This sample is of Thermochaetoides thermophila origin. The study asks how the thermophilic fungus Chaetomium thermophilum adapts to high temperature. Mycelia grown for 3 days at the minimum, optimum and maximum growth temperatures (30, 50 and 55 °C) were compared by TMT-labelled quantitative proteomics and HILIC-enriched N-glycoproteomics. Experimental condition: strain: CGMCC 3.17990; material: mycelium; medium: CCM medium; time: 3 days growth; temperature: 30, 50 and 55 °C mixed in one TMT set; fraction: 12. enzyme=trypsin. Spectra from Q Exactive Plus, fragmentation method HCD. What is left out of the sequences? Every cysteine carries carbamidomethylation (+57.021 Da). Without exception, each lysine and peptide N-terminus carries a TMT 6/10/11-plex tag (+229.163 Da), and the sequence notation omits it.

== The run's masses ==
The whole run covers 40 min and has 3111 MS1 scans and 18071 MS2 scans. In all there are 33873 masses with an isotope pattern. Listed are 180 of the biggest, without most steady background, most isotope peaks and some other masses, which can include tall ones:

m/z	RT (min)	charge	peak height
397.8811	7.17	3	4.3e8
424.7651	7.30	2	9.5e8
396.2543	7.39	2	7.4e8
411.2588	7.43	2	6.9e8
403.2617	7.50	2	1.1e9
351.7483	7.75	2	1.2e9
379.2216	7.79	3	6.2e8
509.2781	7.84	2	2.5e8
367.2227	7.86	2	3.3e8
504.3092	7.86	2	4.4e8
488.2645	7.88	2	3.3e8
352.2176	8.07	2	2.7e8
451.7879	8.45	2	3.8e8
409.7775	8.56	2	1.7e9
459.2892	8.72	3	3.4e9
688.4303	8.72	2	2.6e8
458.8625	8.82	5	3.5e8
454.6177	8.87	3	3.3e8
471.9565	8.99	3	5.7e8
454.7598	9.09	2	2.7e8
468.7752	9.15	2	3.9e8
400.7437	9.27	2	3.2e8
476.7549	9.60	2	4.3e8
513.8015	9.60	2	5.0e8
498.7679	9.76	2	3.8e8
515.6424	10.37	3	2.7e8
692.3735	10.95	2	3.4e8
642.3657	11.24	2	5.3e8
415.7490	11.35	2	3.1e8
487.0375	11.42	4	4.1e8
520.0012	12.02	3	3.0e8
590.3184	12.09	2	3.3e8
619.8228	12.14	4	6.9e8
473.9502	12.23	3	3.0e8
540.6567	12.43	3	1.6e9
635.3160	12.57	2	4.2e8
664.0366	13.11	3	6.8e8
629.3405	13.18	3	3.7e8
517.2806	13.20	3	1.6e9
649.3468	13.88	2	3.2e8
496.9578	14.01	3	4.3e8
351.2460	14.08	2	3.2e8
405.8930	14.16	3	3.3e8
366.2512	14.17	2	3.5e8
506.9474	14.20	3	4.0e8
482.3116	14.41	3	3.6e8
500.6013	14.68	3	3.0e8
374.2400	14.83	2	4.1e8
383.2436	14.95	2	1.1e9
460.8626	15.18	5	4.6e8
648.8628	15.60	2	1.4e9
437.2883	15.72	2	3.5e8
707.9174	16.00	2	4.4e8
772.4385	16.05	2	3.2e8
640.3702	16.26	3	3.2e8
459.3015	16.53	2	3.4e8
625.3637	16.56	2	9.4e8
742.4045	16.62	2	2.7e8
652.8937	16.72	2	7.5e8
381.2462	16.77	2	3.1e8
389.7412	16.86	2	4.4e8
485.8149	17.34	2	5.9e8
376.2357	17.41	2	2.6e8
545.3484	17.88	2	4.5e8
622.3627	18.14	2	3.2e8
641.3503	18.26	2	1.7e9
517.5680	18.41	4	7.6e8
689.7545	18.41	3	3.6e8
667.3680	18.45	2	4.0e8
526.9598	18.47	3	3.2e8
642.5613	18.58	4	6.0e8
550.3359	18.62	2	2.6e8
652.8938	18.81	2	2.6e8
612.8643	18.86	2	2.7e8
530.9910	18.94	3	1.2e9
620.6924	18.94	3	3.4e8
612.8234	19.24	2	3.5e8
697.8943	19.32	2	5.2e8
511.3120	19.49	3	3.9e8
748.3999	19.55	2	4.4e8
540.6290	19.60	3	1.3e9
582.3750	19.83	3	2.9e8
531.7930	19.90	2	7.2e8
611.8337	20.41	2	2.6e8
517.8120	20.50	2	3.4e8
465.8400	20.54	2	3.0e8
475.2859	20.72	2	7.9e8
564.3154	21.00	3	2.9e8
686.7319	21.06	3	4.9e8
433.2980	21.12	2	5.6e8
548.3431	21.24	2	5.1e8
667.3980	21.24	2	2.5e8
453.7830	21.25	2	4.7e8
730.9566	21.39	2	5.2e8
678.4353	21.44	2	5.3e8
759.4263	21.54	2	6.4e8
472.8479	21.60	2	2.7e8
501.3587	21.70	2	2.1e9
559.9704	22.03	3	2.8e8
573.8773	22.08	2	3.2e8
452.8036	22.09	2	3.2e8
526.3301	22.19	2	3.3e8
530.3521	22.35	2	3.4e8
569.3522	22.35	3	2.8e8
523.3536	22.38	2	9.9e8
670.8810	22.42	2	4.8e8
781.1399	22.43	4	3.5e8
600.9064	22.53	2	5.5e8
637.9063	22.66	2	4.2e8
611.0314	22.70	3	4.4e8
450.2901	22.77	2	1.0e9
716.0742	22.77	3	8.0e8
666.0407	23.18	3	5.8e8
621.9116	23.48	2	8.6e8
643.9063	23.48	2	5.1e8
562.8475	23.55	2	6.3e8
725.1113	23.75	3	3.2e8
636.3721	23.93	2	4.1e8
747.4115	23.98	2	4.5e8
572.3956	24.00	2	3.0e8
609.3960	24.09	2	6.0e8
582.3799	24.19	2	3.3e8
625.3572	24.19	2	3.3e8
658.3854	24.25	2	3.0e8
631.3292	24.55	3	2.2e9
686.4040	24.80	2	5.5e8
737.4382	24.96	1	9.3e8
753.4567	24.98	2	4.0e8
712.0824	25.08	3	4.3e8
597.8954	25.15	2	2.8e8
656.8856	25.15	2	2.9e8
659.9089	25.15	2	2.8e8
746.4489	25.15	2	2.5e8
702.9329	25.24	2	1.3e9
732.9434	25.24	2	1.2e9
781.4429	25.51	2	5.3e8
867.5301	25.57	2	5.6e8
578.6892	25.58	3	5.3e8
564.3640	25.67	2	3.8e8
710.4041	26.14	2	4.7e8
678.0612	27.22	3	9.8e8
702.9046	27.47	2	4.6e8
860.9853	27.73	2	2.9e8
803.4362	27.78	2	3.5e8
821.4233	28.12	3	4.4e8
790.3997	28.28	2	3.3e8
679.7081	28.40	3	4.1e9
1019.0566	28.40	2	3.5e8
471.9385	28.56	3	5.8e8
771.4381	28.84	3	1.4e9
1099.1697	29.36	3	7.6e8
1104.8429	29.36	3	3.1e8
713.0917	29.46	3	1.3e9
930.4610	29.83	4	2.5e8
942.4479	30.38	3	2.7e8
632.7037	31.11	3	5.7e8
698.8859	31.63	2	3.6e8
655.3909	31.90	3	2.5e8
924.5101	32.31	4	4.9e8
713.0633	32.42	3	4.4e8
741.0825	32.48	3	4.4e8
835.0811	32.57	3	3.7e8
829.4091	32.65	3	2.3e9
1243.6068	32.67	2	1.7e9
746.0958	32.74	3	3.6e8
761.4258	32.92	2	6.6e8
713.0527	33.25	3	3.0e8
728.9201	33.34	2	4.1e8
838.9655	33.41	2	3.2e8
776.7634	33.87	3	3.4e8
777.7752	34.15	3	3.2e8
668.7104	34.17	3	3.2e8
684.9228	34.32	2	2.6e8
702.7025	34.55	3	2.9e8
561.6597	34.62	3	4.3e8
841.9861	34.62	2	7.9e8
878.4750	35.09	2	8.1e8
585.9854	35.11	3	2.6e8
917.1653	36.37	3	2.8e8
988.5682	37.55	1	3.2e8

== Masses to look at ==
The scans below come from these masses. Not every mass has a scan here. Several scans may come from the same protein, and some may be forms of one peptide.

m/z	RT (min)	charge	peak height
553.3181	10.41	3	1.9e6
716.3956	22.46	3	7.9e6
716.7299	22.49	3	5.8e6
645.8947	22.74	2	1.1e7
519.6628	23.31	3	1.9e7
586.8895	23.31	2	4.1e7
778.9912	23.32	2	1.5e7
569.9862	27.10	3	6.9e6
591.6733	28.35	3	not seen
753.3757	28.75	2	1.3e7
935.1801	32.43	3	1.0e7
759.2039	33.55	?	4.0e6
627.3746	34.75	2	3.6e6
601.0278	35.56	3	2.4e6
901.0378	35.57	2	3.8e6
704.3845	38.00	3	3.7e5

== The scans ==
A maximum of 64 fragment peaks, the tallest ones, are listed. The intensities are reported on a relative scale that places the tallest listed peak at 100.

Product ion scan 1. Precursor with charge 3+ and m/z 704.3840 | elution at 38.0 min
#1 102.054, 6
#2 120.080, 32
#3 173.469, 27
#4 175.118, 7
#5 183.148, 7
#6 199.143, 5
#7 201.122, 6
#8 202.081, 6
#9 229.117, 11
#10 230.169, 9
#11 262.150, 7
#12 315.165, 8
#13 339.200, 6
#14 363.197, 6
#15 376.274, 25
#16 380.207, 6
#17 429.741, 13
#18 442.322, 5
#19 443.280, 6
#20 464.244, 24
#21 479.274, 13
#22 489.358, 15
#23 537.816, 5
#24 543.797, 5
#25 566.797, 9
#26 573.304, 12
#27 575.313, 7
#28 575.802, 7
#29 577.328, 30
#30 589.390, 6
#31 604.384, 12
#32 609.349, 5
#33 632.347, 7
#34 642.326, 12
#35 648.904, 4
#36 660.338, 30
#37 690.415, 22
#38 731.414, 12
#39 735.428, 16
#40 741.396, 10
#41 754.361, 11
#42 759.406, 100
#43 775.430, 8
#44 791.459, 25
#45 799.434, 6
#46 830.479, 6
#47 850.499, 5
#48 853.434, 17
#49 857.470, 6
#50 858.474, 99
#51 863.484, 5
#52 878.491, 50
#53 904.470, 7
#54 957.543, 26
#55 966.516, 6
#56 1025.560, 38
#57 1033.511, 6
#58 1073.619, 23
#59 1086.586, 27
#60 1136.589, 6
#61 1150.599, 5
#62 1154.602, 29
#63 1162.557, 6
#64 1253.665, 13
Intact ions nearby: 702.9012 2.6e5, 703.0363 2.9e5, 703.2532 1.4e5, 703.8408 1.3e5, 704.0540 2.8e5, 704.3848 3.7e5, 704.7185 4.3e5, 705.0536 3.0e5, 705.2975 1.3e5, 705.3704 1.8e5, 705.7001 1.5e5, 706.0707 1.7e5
Interpreted peaks: 175.12 y1, 262.15 y2, 363.20 y3, 464.24 y4, 577.33 y5, 690.42 y6, 791.46 y7, 878.49 y8, 1025.56 y9, 1154.60 y10, 1253.67 y11, 573.30 b3, 660.34 b4, 759.41 b5, 858.47 b6, 957.54 b7, 1086.59 b8, 1136.59 y10-H2O, 642.33 b4-H2O, 741.40 b5-H2O, 632.35 a4, 731.41 a5, 830.48 a6, 199.14 int(VV), 201.12 int(LD-CO), 229.12 int(LD), 102.05 imm E, 120.08 imm F, 230.17 intact tag
Proposed sequence: DLDSVVVEFSTLLTTSR (0.99)

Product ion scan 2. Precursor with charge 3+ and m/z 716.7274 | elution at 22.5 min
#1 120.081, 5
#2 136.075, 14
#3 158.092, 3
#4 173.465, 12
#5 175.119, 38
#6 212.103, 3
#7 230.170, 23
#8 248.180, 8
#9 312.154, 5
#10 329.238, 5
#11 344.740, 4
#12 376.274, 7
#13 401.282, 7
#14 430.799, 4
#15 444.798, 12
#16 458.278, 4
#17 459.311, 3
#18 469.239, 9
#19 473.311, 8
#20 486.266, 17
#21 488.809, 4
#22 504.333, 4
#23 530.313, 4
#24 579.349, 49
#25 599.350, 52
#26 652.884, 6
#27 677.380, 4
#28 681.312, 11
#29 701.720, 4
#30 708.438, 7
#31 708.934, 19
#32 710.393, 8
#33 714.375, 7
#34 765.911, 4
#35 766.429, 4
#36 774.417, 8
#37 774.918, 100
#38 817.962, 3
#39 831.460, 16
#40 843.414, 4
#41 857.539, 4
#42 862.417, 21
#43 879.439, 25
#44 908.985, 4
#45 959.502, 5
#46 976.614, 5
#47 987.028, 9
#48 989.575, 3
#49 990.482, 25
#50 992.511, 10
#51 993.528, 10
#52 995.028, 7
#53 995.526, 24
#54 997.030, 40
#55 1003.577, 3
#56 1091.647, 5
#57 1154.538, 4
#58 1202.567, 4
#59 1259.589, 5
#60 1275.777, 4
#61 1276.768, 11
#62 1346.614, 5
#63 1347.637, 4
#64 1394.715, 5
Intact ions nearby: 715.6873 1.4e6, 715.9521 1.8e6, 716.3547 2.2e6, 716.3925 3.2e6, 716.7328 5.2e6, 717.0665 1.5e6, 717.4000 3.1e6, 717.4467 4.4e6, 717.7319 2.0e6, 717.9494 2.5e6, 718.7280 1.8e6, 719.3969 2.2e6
Interpreted peaks: 175.12 y1, 486.27 y4, 599.35 y5, 714.38 y6, 843.41 y7, 990.48 y8, 1202.57 y10, 1259.59 y11, 1346.61 y12, 908.99 y14++, 344.74 b2++, 401.28 b3++, 444.80 b4++, 473.31 b5++, 579.35 b7++, 652.88 b8++, 774.92 b10++, 831.46 b11++, 987.03 b14++, 158.09 y1-NH3, 469.24 y4-NH3, 765.91 b10-H2O++, 710.39 precursor-H2O+++, 312.15 int(PVD), 120.08 imm F, 230.17 intact tag
Proposed sequence: TKLSGPDFEDIPVDR as its M+1 isotope (0.99)

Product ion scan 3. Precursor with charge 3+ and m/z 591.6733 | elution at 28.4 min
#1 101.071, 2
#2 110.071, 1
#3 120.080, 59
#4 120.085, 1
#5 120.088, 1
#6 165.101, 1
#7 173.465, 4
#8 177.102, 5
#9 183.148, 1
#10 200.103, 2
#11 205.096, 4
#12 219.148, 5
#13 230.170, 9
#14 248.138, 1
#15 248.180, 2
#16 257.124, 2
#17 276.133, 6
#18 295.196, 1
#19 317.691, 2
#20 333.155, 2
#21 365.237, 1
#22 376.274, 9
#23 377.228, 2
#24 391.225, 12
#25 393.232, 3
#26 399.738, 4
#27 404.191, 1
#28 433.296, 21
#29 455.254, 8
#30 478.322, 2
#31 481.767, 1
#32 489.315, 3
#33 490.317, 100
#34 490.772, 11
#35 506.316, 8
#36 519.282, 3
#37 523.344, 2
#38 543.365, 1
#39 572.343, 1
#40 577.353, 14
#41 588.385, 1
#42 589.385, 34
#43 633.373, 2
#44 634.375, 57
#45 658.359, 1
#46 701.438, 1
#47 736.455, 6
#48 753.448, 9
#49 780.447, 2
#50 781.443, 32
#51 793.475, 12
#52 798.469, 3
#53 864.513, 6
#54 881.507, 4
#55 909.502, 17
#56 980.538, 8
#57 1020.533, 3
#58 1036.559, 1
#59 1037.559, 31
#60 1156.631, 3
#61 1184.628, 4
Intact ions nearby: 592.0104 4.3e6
Interpreted peaks: 376.27 y1, 433.30 y2, 490.32 y3, 589.39 y4, 295.20 y4++, 736.46 y5, 793.48 y6, 864.51 y7, 393.23 b1, 506.32 b2, 577.35 b3, 634.38 b4, 781.44 b5, 909.50 b6, 980.54 b7, 1037.56 b8, 1184.63 b9, 1020.53 b8-NH3, 365.24 a1, 478.32 a2, 753.45 a5, 881.51 a6, 1156.63 a9, 177.10 int(GF-CO), 200.10 int(QA), 205.10 int(GF), 248.14 int(FQ-CO), 257.12 int(QAG), 276.13 int(FQ), 333.16 int(GFQ), 404.19 int(AGFQ), 101.07 imm Q, 120.08 imm F, 230.17 intact tag
Proposed sequence: YIAGFQAGFVGGK (0.99)

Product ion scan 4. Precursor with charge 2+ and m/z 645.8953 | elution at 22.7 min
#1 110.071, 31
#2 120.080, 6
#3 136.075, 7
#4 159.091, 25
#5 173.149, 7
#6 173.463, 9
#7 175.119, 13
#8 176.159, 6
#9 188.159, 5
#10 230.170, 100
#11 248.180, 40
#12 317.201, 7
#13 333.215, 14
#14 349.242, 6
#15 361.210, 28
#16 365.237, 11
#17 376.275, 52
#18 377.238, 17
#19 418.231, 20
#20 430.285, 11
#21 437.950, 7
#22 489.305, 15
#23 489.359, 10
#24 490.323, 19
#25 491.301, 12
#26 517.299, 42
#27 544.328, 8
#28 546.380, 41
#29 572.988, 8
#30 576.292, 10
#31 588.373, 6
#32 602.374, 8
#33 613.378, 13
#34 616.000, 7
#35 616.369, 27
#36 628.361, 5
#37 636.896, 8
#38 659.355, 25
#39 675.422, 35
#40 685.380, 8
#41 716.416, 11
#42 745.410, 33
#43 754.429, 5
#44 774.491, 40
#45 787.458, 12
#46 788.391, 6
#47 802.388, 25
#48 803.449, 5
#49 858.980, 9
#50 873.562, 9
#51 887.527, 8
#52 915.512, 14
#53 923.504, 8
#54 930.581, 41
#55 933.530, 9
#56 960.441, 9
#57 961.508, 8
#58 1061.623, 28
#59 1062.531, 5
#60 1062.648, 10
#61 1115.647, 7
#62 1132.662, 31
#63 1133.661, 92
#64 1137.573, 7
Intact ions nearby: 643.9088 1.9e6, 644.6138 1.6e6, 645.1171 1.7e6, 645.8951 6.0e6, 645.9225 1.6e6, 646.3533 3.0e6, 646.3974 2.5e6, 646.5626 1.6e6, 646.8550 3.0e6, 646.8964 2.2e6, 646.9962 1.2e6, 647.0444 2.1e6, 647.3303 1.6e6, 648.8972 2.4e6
Interpreted peaks: 376.28 y1, 489.36 y2, 546.38 y3, 675.42 y4, 774.49 y5, 873.56 y6, 930.58 y7, 361.21 b1, 418.23 b2, 517.30 b3, 616.37 b4, 745.41 b5, 915.51 b7, 333.22 a1, 489.31 a3, 588.37 a4, 636.90 precursor-H2O++, 230.17 intact tag
Proposed sequence: MGVVEGLK (0.99)

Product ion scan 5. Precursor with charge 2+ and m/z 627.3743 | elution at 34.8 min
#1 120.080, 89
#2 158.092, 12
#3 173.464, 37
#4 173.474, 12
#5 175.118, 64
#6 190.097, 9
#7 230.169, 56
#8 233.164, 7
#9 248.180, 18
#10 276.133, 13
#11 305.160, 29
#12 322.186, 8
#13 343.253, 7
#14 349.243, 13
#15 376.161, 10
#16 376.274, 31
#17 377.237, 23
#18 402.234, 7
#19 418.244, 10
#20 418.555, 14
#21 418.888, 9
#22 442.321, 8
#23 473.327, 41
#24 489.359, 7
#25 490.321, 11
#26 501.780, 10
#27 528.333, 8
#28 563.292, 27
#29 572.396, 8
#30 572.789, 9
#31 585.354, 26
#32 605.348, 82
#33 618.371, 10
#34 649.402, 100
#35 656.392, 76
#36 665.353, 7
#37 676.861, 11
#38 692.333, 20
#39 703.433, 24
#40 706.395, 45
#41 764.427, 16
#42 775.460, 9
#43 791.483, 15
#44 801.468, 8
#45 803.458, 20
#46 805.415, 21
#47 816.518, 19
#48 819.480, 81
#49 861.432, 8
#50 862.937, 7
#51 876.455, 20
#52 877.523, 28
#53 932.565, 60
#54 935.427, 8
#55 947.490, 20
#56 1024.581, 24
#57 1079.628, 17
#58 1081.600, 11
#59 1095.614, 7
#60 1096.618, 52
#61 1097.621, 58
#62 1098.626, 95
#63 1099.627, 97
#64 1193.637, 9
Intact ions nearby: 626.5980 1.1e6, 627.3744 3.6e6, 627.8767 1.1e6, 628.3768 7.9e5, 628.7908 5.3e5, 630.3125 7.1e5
Interpreted peaks: 175.12 y1, 322.19 y2, 649.40 y5, 764.43 y6, 377.24 b1, 490.32 b2, 605.35 b3, 706.40 b4, 819.48 b5, 932.57 b6, 1079.63 b7, 158.09 y1-NH3, 305.16 y2-NH3, 418.24 y3-NH3, 801.47 b5-H2O, 349.24 a1, 791.48 a5, 618.37 precursor-H2O++, 120.08 imm F, 230.17 intact tag
Proposed sequence: FLDTLLFR (0.99)

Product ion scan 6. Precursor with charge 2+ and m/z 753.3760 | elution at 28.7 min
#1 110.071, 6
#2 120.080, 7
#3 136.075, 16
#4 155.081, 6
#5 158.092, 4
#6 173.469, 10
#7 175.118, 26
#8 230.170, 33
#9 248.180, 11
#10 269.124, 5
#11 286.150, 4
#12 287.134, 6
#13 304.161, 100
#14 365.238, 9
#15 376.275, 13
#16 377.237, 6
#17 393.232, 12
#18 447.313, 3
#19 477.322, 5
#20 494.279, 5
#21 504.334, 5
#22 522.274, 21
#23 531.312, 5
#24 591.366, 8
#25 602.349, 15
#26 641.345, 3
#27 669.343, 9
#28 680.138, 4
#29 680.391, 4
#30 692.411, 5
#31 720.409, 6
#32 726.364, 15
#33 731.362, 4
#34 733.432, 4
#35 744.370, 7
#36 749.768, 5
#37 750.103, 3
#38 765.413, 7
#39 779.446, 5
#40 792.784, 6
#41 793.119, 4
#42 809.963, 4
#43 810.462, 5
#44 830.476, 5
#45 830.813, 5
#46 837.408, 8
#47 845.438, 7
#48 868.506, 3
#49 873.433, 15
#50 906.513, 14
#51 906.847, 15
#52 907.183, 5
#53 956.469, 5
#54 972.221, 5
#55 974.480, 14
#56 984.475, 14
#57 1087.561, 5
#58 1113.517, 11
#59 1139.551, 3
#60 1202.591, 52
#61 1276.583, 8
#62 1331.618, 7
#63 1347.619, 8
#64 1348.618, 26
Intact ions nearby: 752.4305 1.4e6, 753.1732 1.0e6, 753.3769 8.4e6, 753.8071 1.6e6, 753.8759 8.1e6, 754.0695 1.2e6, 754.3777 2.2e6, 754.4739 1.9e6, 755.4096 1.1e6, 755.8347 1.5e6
Interpreted peaks: 175.12 y1, 304.16 y2, 837.41 y7, 984.48 y8, 1113.52 y9, 393.23 b1, 522.27 b2, 669.34 b3, 726.36 b4, 873.43 b5, 974.48 b6, 1087.56 b7, 1202.59 b8, 158.09 y1-NH3, 286.15 y2-H2O, 287.13 y2-NH3, 956.47 b6-H2O, 365.24 a1, 494.28 a2, 641.35 a3, 845.44 a5, 744.37 precursor-H2O++, 120.08 imm F, 136.08 imm Y, 230.17 intact tag
Proposed sequence: YEFGFTLDER (0.99)

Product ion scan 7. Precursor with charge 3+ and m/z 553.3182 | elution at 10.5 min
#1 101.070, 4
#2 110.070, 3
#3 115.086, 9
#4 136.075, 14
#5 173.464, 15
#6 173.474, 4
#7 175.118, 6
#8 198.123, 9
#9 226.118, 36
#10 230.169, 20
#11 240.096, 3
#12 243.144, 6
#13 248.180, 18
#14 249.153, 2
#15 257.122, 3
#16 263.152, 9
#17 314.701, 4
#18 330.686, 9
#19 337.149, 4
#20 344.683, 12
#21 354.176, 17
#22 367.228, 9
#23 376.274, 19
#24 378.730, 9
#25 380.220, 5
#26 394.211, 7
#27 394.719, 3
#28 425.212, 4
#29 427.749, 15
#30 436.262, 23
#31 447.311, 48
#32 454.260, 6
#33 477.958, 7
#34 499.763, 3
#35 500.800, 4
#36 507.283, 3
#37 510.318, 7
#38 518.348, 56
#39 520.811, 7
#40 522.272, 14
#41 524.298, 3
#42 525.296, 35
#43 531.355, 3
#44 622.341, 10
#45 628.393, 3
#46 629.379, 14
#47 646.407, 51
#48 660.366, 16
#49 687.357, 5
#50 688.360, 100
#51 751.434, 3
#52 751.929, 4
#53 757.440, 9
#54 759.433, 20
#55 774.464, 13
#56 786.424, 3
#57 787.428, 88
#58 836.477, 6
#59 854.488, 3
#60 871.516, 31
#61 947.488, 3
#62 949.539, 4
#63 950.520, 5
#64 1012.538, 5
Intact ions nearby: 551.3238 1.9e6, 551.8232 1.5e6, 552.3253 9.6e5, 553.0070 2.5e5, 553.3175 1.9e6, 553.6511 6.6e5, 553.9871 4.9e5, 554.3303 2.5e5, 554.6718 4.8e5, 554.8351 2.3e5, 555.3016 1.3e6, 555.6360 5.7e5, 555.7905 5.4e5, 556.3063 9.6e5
Interpreted peaks: 376.27 y1, 447.31 y2, 518.35 y3, 646.41 y4, 774.46 y5, 871.52 y6, 436.26 y6++, 367.23 b1, 454.26 b2, 525.30 b3, 263.15 b3++, 688.36 b4, 344.68 b4++, 787.43 b5, 1012.54 b7, 628.39 y4-H2O, 629.38 y4-NH3, 757.44 y5-NH3, 854.49 y6-NH3, 427.75 y6-NH3++, 507.28 b3-H2O, 660.37 a4, 759.43 a5, 198.12 int(PQ-CO), 226.12 int(PQ), 257.12 int(QQ), 354.18 int(PQQ), 425.21 int(PQQA), 101.07 imm Q, 110.07 imm H, 136.08 imm Y, 230.17 intact tag
Proposed sequence: HSAYVPQQAAK (0.99)

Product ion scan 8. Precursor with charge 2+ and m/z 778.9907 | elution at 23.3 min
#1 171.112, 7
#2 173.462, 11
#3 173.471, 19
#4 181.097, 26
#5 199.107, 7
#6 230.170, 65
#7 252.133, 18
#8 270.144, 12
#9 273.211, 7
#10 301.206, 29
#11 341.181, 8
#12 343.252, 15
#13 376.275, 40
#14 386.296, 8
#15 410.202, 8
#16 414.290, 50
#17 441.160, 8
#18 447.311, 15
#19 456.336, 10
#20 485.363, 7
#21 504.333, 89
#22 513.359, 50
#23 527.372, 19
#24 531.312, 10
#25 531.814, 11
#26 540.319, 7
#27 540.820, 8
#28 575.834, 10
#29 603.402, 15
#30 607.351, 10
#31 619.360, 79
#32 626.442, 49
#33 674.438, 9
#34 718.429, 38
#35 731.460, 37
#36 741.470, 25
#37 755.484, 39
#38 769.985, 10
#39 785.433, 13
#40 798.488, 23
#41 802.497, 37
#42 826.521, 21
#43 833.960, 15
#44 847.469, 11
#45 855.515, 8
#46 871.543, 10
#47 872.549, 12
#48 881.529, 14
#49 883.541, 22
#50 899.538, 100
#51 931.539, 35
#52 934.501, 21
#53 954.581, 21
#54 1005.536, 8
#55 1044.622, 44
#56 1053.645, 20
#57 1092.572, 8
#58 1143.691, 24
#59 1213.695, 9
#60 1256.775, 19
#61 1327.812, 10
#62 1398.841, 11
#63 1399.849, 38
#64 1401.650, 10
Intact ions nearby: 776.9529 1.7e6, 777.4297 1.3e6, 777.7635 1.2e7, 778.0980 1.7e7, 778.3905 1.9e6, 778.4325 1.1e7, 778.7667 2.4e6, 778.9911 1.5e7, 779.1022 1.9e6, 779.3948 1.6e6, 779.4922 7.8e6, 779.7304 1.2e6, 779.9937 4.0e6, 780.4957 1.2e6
Interpreted peaks: 376.28 y1, 504.33 y2, 603.40 y3, 674.44 y4, 731.46 y5, 802.50 y6, 931.54 y7, 1044.62 y8, 1143.69 y9, 1256.78 y10, 301.21 b1, 414.29 b2, 513.36 b3, 626.44 b4, 755.48 b5, 826.52 b6, 883.54 b7, 954.58 b8, 1053.65 b9, 273.21 a1, 386.30 a2, 485.36 a3, 769.99 precursor-H2O++, 171.11 int(AV), 230.17 intact tag
Proposed sequence: ALVLEAGAVQK (0.99)

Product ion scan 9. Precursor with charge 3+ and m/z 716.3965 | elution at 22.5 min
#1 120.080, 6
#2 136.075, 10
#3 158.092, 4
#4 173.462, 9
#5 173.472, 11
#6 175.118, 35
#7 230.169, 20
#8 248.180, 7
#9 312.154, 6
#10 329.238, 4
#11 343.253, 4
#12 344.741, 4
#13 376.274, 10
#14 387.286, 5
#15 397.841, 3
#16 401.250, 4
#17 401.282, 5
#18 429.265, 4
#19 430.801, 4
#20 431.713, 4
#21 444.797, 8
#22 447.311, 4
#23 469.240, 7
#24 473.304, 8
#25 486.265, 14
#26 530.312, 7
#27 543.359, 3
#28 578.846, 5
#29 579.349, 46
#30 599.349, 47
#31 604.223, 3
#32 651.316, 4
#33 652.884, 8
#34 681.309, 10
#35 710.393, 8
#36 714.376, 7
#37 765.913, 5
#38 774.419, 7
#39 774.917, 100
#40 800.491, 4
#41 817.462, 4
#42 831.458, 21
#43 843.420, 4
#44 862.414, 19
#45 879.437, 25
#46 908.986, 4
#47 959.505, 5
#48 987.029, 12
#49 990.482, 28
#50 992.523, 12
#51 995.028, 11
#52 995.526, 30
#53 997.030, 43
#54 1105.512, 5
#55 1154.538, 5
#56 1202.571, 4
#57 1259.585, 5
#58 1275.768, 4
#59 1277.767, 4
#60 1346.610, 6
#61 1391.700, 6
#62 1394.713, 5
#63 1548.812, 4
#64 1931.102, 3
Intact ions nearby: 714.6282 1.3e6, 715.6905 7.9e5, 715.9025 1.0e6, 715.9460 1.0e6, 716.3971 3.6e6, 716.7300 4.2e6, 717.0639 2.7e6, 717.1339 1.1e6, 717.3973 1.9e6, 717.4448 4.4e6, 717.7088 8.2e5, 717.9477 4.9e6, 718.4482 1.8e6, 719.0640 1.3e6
Interpreted peaks: 175.12 y1, 486.27 y4, 599.35 y5, 714.38 y6, 843.42 y7, 990.48 y8, 1105.51 y9, 1202.57 y10, 1259.59 y11, 1346.61 y12, 908.99 y14++, 344.74 b2++, 401.28 b3++, 444.80 b4++, 473.30 b5++, 579.35 b7++, 652.88 b8++, 1548.81 b10, 774.92 b10++, 831.46 b11++, 987.03 b14++, 158.09 y1-NH3, 469.24 y4-NH3, 765.91 b10-H2O++, 710.39 precursor-H2O+++, 312.15 int(PVD), 604.22 int(PDFED), 120.08 imm F, 230.17 intact tag
Proposed sequence: TKLSGPDFEDIPVDR (0.99)

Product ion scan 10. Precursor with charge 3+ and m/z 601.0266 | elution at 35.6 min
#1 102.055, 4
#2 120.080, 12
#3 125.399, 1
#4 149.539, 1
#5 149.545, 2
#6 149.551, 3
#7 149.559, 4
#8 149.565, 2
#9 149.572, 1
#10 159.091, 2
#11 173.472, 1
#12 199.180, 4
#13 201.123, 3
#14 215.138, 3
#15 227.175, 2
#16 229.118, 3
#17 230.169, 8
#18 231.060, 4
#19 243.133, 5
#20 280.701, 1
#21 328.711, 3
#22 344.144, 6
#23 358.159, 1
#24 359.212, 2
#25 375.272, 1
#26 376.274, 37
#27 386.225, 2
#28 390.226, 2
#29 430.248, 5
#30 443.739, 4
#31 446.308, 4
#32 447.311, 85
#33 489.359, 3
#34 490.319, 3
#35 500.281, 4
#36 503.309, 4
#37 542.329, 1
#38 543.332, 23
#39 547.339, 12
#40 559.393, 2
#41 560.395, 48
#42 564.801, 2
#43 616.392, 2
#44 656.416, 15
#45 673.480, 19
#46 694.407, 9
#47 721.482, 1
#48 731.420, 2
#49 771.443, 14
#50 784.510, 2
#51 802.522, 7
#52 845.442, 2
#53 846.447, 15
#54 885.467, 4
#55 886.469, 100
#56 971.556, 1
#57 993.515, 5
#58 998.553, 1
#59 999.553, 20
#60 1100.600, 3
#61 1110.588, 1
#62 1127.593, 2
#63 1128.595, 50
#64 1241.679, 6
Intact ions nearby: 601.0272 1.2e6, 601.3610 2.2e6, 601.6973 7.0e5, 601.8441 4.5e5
Interpreted peaks: 376.27 y1, 447.31 y2, 560.40 y3, 280.70 y3++, 673.48 y4, 802.52 y5, 359.21 b1, 430.25 b2, 543.33 b3, 656.42 b4, 771.44 b5, 886.47 b6, 999.55 b7, 1128.60 b8, 1241.68 b9, 784.51 y5-H2O, 1110.59 b8-H2O, 971.56 a7, 1100.60 a8, 199.18 int(LL-CO), 201.12 int(LD-CO), 215.14 int(LE-CO), 227.18 int(LL), 229.12 int(LD), 231.06 int(DD), 243.13 int(LE), 344.14 int(LDD), 358.16 int(DLE), 102.06 imm E, 230.17 intact tag
Proposed sequence: EALLDDLELLAK (0.99)

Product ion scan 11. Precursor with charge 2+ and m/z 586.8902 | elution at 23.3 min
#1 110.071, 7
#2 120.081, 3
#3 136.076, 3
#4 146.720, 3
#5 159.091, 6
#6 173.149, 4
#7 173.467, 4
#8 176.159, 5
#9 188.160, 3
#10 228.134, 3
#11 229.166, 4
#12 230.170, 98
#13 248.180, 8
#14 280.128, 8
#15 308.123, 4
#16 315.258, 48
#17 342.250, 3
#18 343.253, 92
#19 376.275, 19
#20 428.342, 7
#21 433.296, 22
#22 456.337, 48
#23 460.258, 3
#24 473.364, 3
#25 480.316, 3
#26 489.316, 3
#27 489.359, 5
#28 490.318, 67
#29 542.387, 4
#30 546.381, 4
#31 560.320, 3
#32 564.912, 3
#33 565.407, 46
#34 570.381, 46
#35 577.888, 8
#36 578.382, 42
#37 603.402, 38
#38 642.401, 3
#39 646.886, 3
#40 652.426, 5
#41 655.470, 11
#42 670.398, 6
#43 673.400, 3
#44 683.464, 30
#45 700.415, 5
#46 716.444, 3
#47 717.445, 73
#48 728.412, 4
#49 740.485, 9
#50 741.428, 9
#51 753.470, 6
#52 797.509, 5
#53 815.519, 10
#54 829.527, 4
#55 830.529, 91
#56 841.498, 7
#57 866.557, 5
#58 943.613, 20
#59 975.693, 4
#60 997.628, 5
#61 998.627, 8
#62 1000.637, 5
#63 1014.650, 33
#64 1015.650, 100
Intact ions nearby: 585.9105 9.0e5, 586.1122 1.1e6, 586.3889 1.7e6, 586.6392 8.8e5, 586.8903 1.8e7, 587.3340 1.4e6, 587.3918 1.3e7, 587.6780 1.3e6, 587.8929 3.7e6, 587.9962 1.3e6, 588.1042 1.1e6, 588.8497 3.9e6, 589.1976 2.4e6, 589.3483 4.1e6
Interpreted peaks: 376.28 y1, 433.30 y2, 490.32 y3, 603.40 y4, 717.45 y5, 830.53 y6, 343.25 b1, 456.34 b2, 570.38 b3, 683.46 b4, 740.49 b5, 797.51 b6, 700.42 y5-NH3, 315.26 a1, 428.34 a2, 542.39 a3, 655.47 a4, 577.89 precursor-H2O++, 578.38 precursor-NH3++, 228.13 int(IN), 230.17 intact tag
Proposed sequence: IINLGGK (0.99)

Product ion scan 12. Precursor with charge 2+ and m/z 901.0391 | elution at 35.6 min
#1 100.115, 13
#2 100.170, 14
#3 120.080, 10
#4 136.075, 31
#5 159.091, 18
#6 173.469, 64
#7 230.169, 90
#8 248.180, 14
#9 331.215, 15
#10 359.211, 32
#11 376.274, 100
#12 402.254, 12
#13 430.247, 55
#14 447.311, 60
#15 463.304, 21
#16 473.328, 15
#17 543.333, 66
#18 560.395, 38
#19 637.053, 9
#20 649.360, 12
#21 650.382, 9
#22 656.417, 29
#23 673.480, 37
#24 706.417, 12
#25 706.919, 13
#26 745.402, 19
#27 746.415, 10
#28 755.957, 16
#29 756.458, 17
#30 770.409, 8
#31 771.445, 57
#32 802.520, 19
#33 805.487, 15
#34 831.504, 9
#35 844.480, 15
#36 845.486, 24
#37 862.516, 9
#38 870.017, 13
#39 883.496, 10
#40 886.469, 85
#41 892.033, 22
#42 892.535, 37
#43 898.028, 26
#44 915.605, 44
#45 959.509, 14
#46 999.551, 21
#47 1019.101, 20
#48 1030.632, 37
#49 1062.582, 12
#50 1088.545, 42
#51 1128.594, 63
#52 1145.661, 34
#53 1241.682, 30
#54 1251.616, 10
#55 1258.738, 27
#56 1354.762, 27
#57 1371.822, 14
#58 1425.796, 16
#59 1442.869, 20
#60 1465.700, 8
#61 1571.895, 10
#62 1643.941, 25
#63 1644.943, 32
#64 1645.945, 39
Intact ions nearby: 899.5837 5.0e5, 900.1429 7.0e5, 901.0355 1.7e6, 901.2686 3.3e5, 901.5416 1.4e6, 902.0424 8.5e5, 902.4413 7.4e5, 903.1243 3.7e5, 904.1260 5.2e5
Same neutral mass as scan 10, in a different charge state and at about the same time. Shared peaks include that scan's b7, b8, b9, y1, y2, y3, y4 and y5.
Interpreted peaks: 376.27 y1, 447.31 y2, 560.40 y3, 673.48 y4, 802.52 y5, 915.61 y6, 1030.63 y7, 1145.66 y8, 1258.74 y9, 1371.82 y10, 1442.87 y11, 359.21 b1, 430.25 b2, 543.33 b3, 656.42 b4, 771.45 b5, 886.47 b6, 999.55 b7, 1128.59 b8, 1241.68 b9, 1354.76 b10, 1425.80 b11, 331.22 a1, 402.25 a2, 892.03 precursor-H2O++, 230.17 intact tag, 892.54 precursor-H2O++ 13C
Proposed sequence: EALLDDLELLAK (0.99)

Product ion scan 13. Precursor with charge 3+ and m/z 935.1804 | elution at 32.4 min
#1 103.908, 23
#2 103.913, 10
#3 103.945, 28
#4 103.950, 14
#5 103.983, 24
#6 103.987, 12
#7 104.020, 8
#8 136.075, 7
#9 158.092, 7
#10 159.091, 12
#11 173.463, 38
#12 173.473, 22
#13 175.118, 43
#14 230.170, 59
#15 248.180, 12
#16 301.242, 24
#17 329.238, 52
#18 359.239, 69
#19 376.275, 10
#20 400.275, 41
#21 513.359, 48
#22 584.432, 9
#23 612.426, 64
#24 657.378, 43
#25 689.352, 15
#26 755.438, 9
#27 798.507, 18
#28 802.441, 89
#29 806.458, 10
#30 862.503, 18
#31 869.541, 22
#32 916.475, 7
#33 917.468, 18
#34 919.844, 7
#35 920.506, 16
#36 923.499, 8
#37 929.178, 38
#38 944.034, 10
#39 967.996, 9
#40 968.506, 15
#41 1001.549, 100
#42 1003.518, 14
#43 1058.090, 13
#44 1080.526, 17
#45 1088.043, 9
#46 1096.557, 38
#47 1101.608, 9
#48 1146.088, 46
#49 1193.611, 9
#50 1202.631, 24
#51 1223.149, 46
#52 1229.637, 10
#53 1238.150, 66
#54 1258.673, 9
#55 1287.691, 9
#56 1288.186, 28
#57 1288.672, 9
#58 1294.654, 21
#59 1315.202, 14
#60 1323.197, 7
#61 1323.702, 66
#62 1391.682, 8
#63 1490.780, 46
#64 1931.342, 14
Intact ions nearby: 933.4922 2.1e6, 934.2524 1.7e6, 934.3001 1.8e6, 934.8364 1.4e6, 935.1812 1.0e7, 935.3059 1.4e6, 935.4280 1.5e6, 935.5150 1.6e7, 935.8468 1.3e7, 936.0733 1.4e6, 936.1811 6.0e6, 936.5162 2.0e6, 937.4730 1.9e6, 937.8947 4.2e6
Interpreted peaks: 175.12 y1, 359.24 y3, 689.35 y6, 802.44 y7, 917.47 y8, 1080.53 y9, 1193.61 y10, 1294.65 y11, 1490.78 y13, 968.00 y17++, 1003.52 y18++, 1096.56 y19++, 1146.09 y20++, 1202.63 y21++, 1238.15 y22++, 329.24 b1, 400.28 b2, 513.36 b3, 612.43 b4, 798.51 b5, 869.54 b6, 657.38 b10++, 755.44 b12++, 862.50 b14++, 944.03 b15++, 1001.55 b16++, 1058.09 b17++, 1101.61 b18++, 1223.15 b20++, 1258.67 b21++, 1315.20 b22++, 158.09 y1-NH3, 1088.04 y19-NH3++, 1229.64 y22-NH3++, 301.24 a1, 584.43 a4, 929.18 precursor-H2O+++, 136.08 imm Y, 159.09 imm W, 230.17 intact tag, 968.51 y17++ 13C
Proposed sequence: VALVWASNSRPVTIYDISQDALR (0.99)

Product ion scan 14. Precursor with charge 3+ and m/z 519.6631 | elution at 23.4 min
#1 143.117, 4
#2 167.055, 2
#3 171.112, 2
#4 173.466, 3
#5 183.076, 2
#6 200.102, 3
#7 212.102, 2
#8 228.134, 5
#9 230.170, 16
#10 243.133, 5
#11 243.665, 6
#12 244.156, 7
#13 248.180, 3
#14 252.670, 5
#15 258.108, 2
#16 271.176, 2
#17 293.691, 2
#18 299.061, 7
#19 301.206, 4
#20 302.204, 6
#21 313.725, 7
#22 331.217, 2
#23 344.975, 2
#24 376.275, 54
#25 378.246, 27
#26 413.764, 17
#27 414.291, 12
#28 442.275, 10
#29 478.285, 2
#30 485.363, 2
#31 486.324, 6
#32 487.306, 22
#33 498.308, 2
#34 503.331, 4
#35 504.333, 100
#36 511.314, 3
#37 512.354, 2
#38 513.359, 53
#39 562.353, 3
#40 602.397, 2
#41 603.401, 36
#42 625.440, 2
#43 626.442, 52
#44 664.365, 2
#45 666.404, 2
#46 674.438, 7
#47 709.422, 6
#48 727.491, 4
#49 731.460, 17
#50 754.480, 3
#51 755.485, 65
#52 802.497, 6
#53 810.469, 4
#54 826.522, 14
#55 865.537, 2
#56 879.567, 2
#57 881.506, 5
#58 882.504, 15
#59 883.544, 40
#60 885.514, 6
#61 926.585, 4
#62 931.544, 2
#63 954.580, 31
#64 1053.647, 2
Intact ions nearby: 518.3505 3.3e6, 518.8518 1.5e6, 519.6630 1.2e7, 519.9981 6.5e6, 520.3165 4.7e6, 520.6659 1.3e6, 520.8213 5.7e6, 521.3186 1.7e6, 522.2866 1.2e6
The same neutral mass as scan 8, in a different charge state and at about the same time. Recurring here: scan 8's b9, y1, y2, y3, y4, y5, y6 and y7.
Interpreted peaks: 376.28 y1, 504.33 y2, 252.67 y2++, 603.40 y3, 302.20 y3++, 674.44 y4, 731.46 y5, 802.50 y6, 931.54 y7, 301.21 b1, 414.29 b2, 513.36 b3, 626.44 b4, 755.49 b5, 826.52 b6, 883.54 b7, 954.58 b8, 1053.65 b9, 486.32 y2-H2O, 487.31 y2-NH3, 244.16 y2-NH3++, 293.69 y3-NH3++, 865.54 b7-H2O, 485.36 a3, 727.49 a5, 926.59 a8, 143.12 int(AV-CO), 171.11 int(AV), 200.10 int(AGA), 228.13 int(VQ), 243.13 int(LE), 258.11 int(EAG), 230.17 intact tag
Proposed sequence: ALVLEAGAVQK (0.99)

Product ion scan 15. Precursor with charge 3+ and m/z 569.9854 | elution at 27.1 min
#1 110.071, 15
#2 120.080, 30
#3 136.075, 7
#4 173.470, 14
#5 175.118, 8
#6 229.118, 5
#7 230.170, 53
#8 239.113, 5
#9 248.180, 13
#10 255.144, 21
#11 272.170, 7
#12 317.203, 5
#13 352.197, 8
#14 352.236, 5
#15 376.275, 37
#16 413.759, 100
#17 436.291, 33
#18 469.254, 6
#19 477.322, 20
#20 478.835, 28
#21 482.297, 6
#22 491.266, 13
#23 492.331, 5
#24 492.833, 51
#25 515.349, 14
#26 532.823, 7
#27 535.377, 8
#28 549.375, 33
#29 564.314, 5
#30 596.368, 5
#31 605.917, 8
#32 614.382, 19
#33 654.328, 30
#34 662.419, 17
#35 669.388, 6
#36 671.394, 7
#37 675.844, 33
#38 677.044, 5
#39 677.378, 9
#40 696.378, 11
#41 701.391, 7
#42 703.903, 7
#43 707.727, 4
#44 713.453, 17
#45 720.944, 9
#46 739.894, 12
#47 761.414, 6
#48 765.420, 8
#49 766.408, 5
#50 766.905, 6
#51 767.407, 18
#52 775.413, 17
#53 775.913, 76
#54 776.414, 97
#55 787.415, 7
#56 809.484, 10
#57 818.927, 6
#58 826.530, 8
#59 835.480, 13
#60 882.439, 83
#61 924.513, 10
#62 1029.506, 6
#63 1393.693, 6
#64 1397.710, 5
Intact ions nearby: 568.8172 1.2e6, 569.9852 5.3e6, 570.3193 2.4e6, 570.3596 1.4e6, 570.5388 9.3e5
Interpreted peaks: no assignments
Proposed sequence: not identified

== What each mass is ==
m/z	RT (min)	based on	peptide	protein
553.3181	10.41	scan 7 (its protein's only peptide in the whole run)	HSAYVPQQAAK	Uncharacterized protein (G0RZ92) (rests on one peptide)
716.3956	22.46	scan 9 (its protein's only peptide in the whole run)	TKLSGPDFEDIPVDR	Ubiquitin-like protein (G0SCW7) (rests on one peptide)
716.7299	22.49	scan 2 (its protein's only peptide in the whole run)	TKLSGPDFEDIPVDR as its M+1 isotope	Ubiquitin-like protein (G0SCW7) (rests on one peptide)
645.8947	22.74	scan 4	MGVVEGLK	Putative oxysterol binding protein (G0SDA8)
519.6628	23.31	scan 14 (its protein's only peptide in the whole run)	ALVLEAGAVQK	Vacuolar protein 8 (G0S7V6) (rests on one peptide)
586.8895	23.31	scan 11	IINLGGK	Putative oxysterol binding protein (G0SDA8)
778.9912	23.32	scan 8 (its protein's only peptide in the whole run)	ALVLEAGAVQK	Vacuolar protein 8 (G0S7V6) (rests on one peptide)
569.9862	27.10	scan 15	unlabelled	-
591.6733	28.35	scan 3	YIAGFQAGFVGGK	Putative oxysterol binding protein (G0SDA8)
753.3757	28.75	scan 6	YEFGFTLDER	Putative oxysterol binding protein (G0SDA8)
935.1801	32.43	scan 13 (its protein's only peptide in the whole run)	VALVWASNSRPVTIYDISQDALR	3-hydroxyacyl-CoA dehydrogenase-like protein (G0S6H4) (rests on one peptide)
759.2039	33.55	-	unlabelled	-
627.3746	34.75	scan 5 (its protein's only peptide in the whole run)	FLDTLLFR	Beige protein homolog 1 (G0RZZ3) (rests on one peptide)
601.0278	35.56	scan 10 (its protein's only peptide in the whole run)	EALLDDLELLAK	leucine--tRNA ligase (G0SGU5) (rests on one peptide)
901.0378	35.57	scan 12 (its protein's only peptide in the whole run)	EALLDDLELLAK	leucine--tRNA ligase (G0SGU5) (rests on one peptide)
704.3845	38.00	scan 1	DLDSVVVEFSTLLTTSR	Putative oxysterol binding protein (G0SDA8)

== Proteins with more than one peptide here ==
- Scans 1, 3, 4, 6 and 11: 5 peptides of Putative oxysterol binding protein (CTHT_0051110, G0SDA8, Chaetomium thermophilum). These scans cover residues 523-539, 1304-1316, 1604-1611, 1678-1687 and 2333-2339 of its 2394 residues.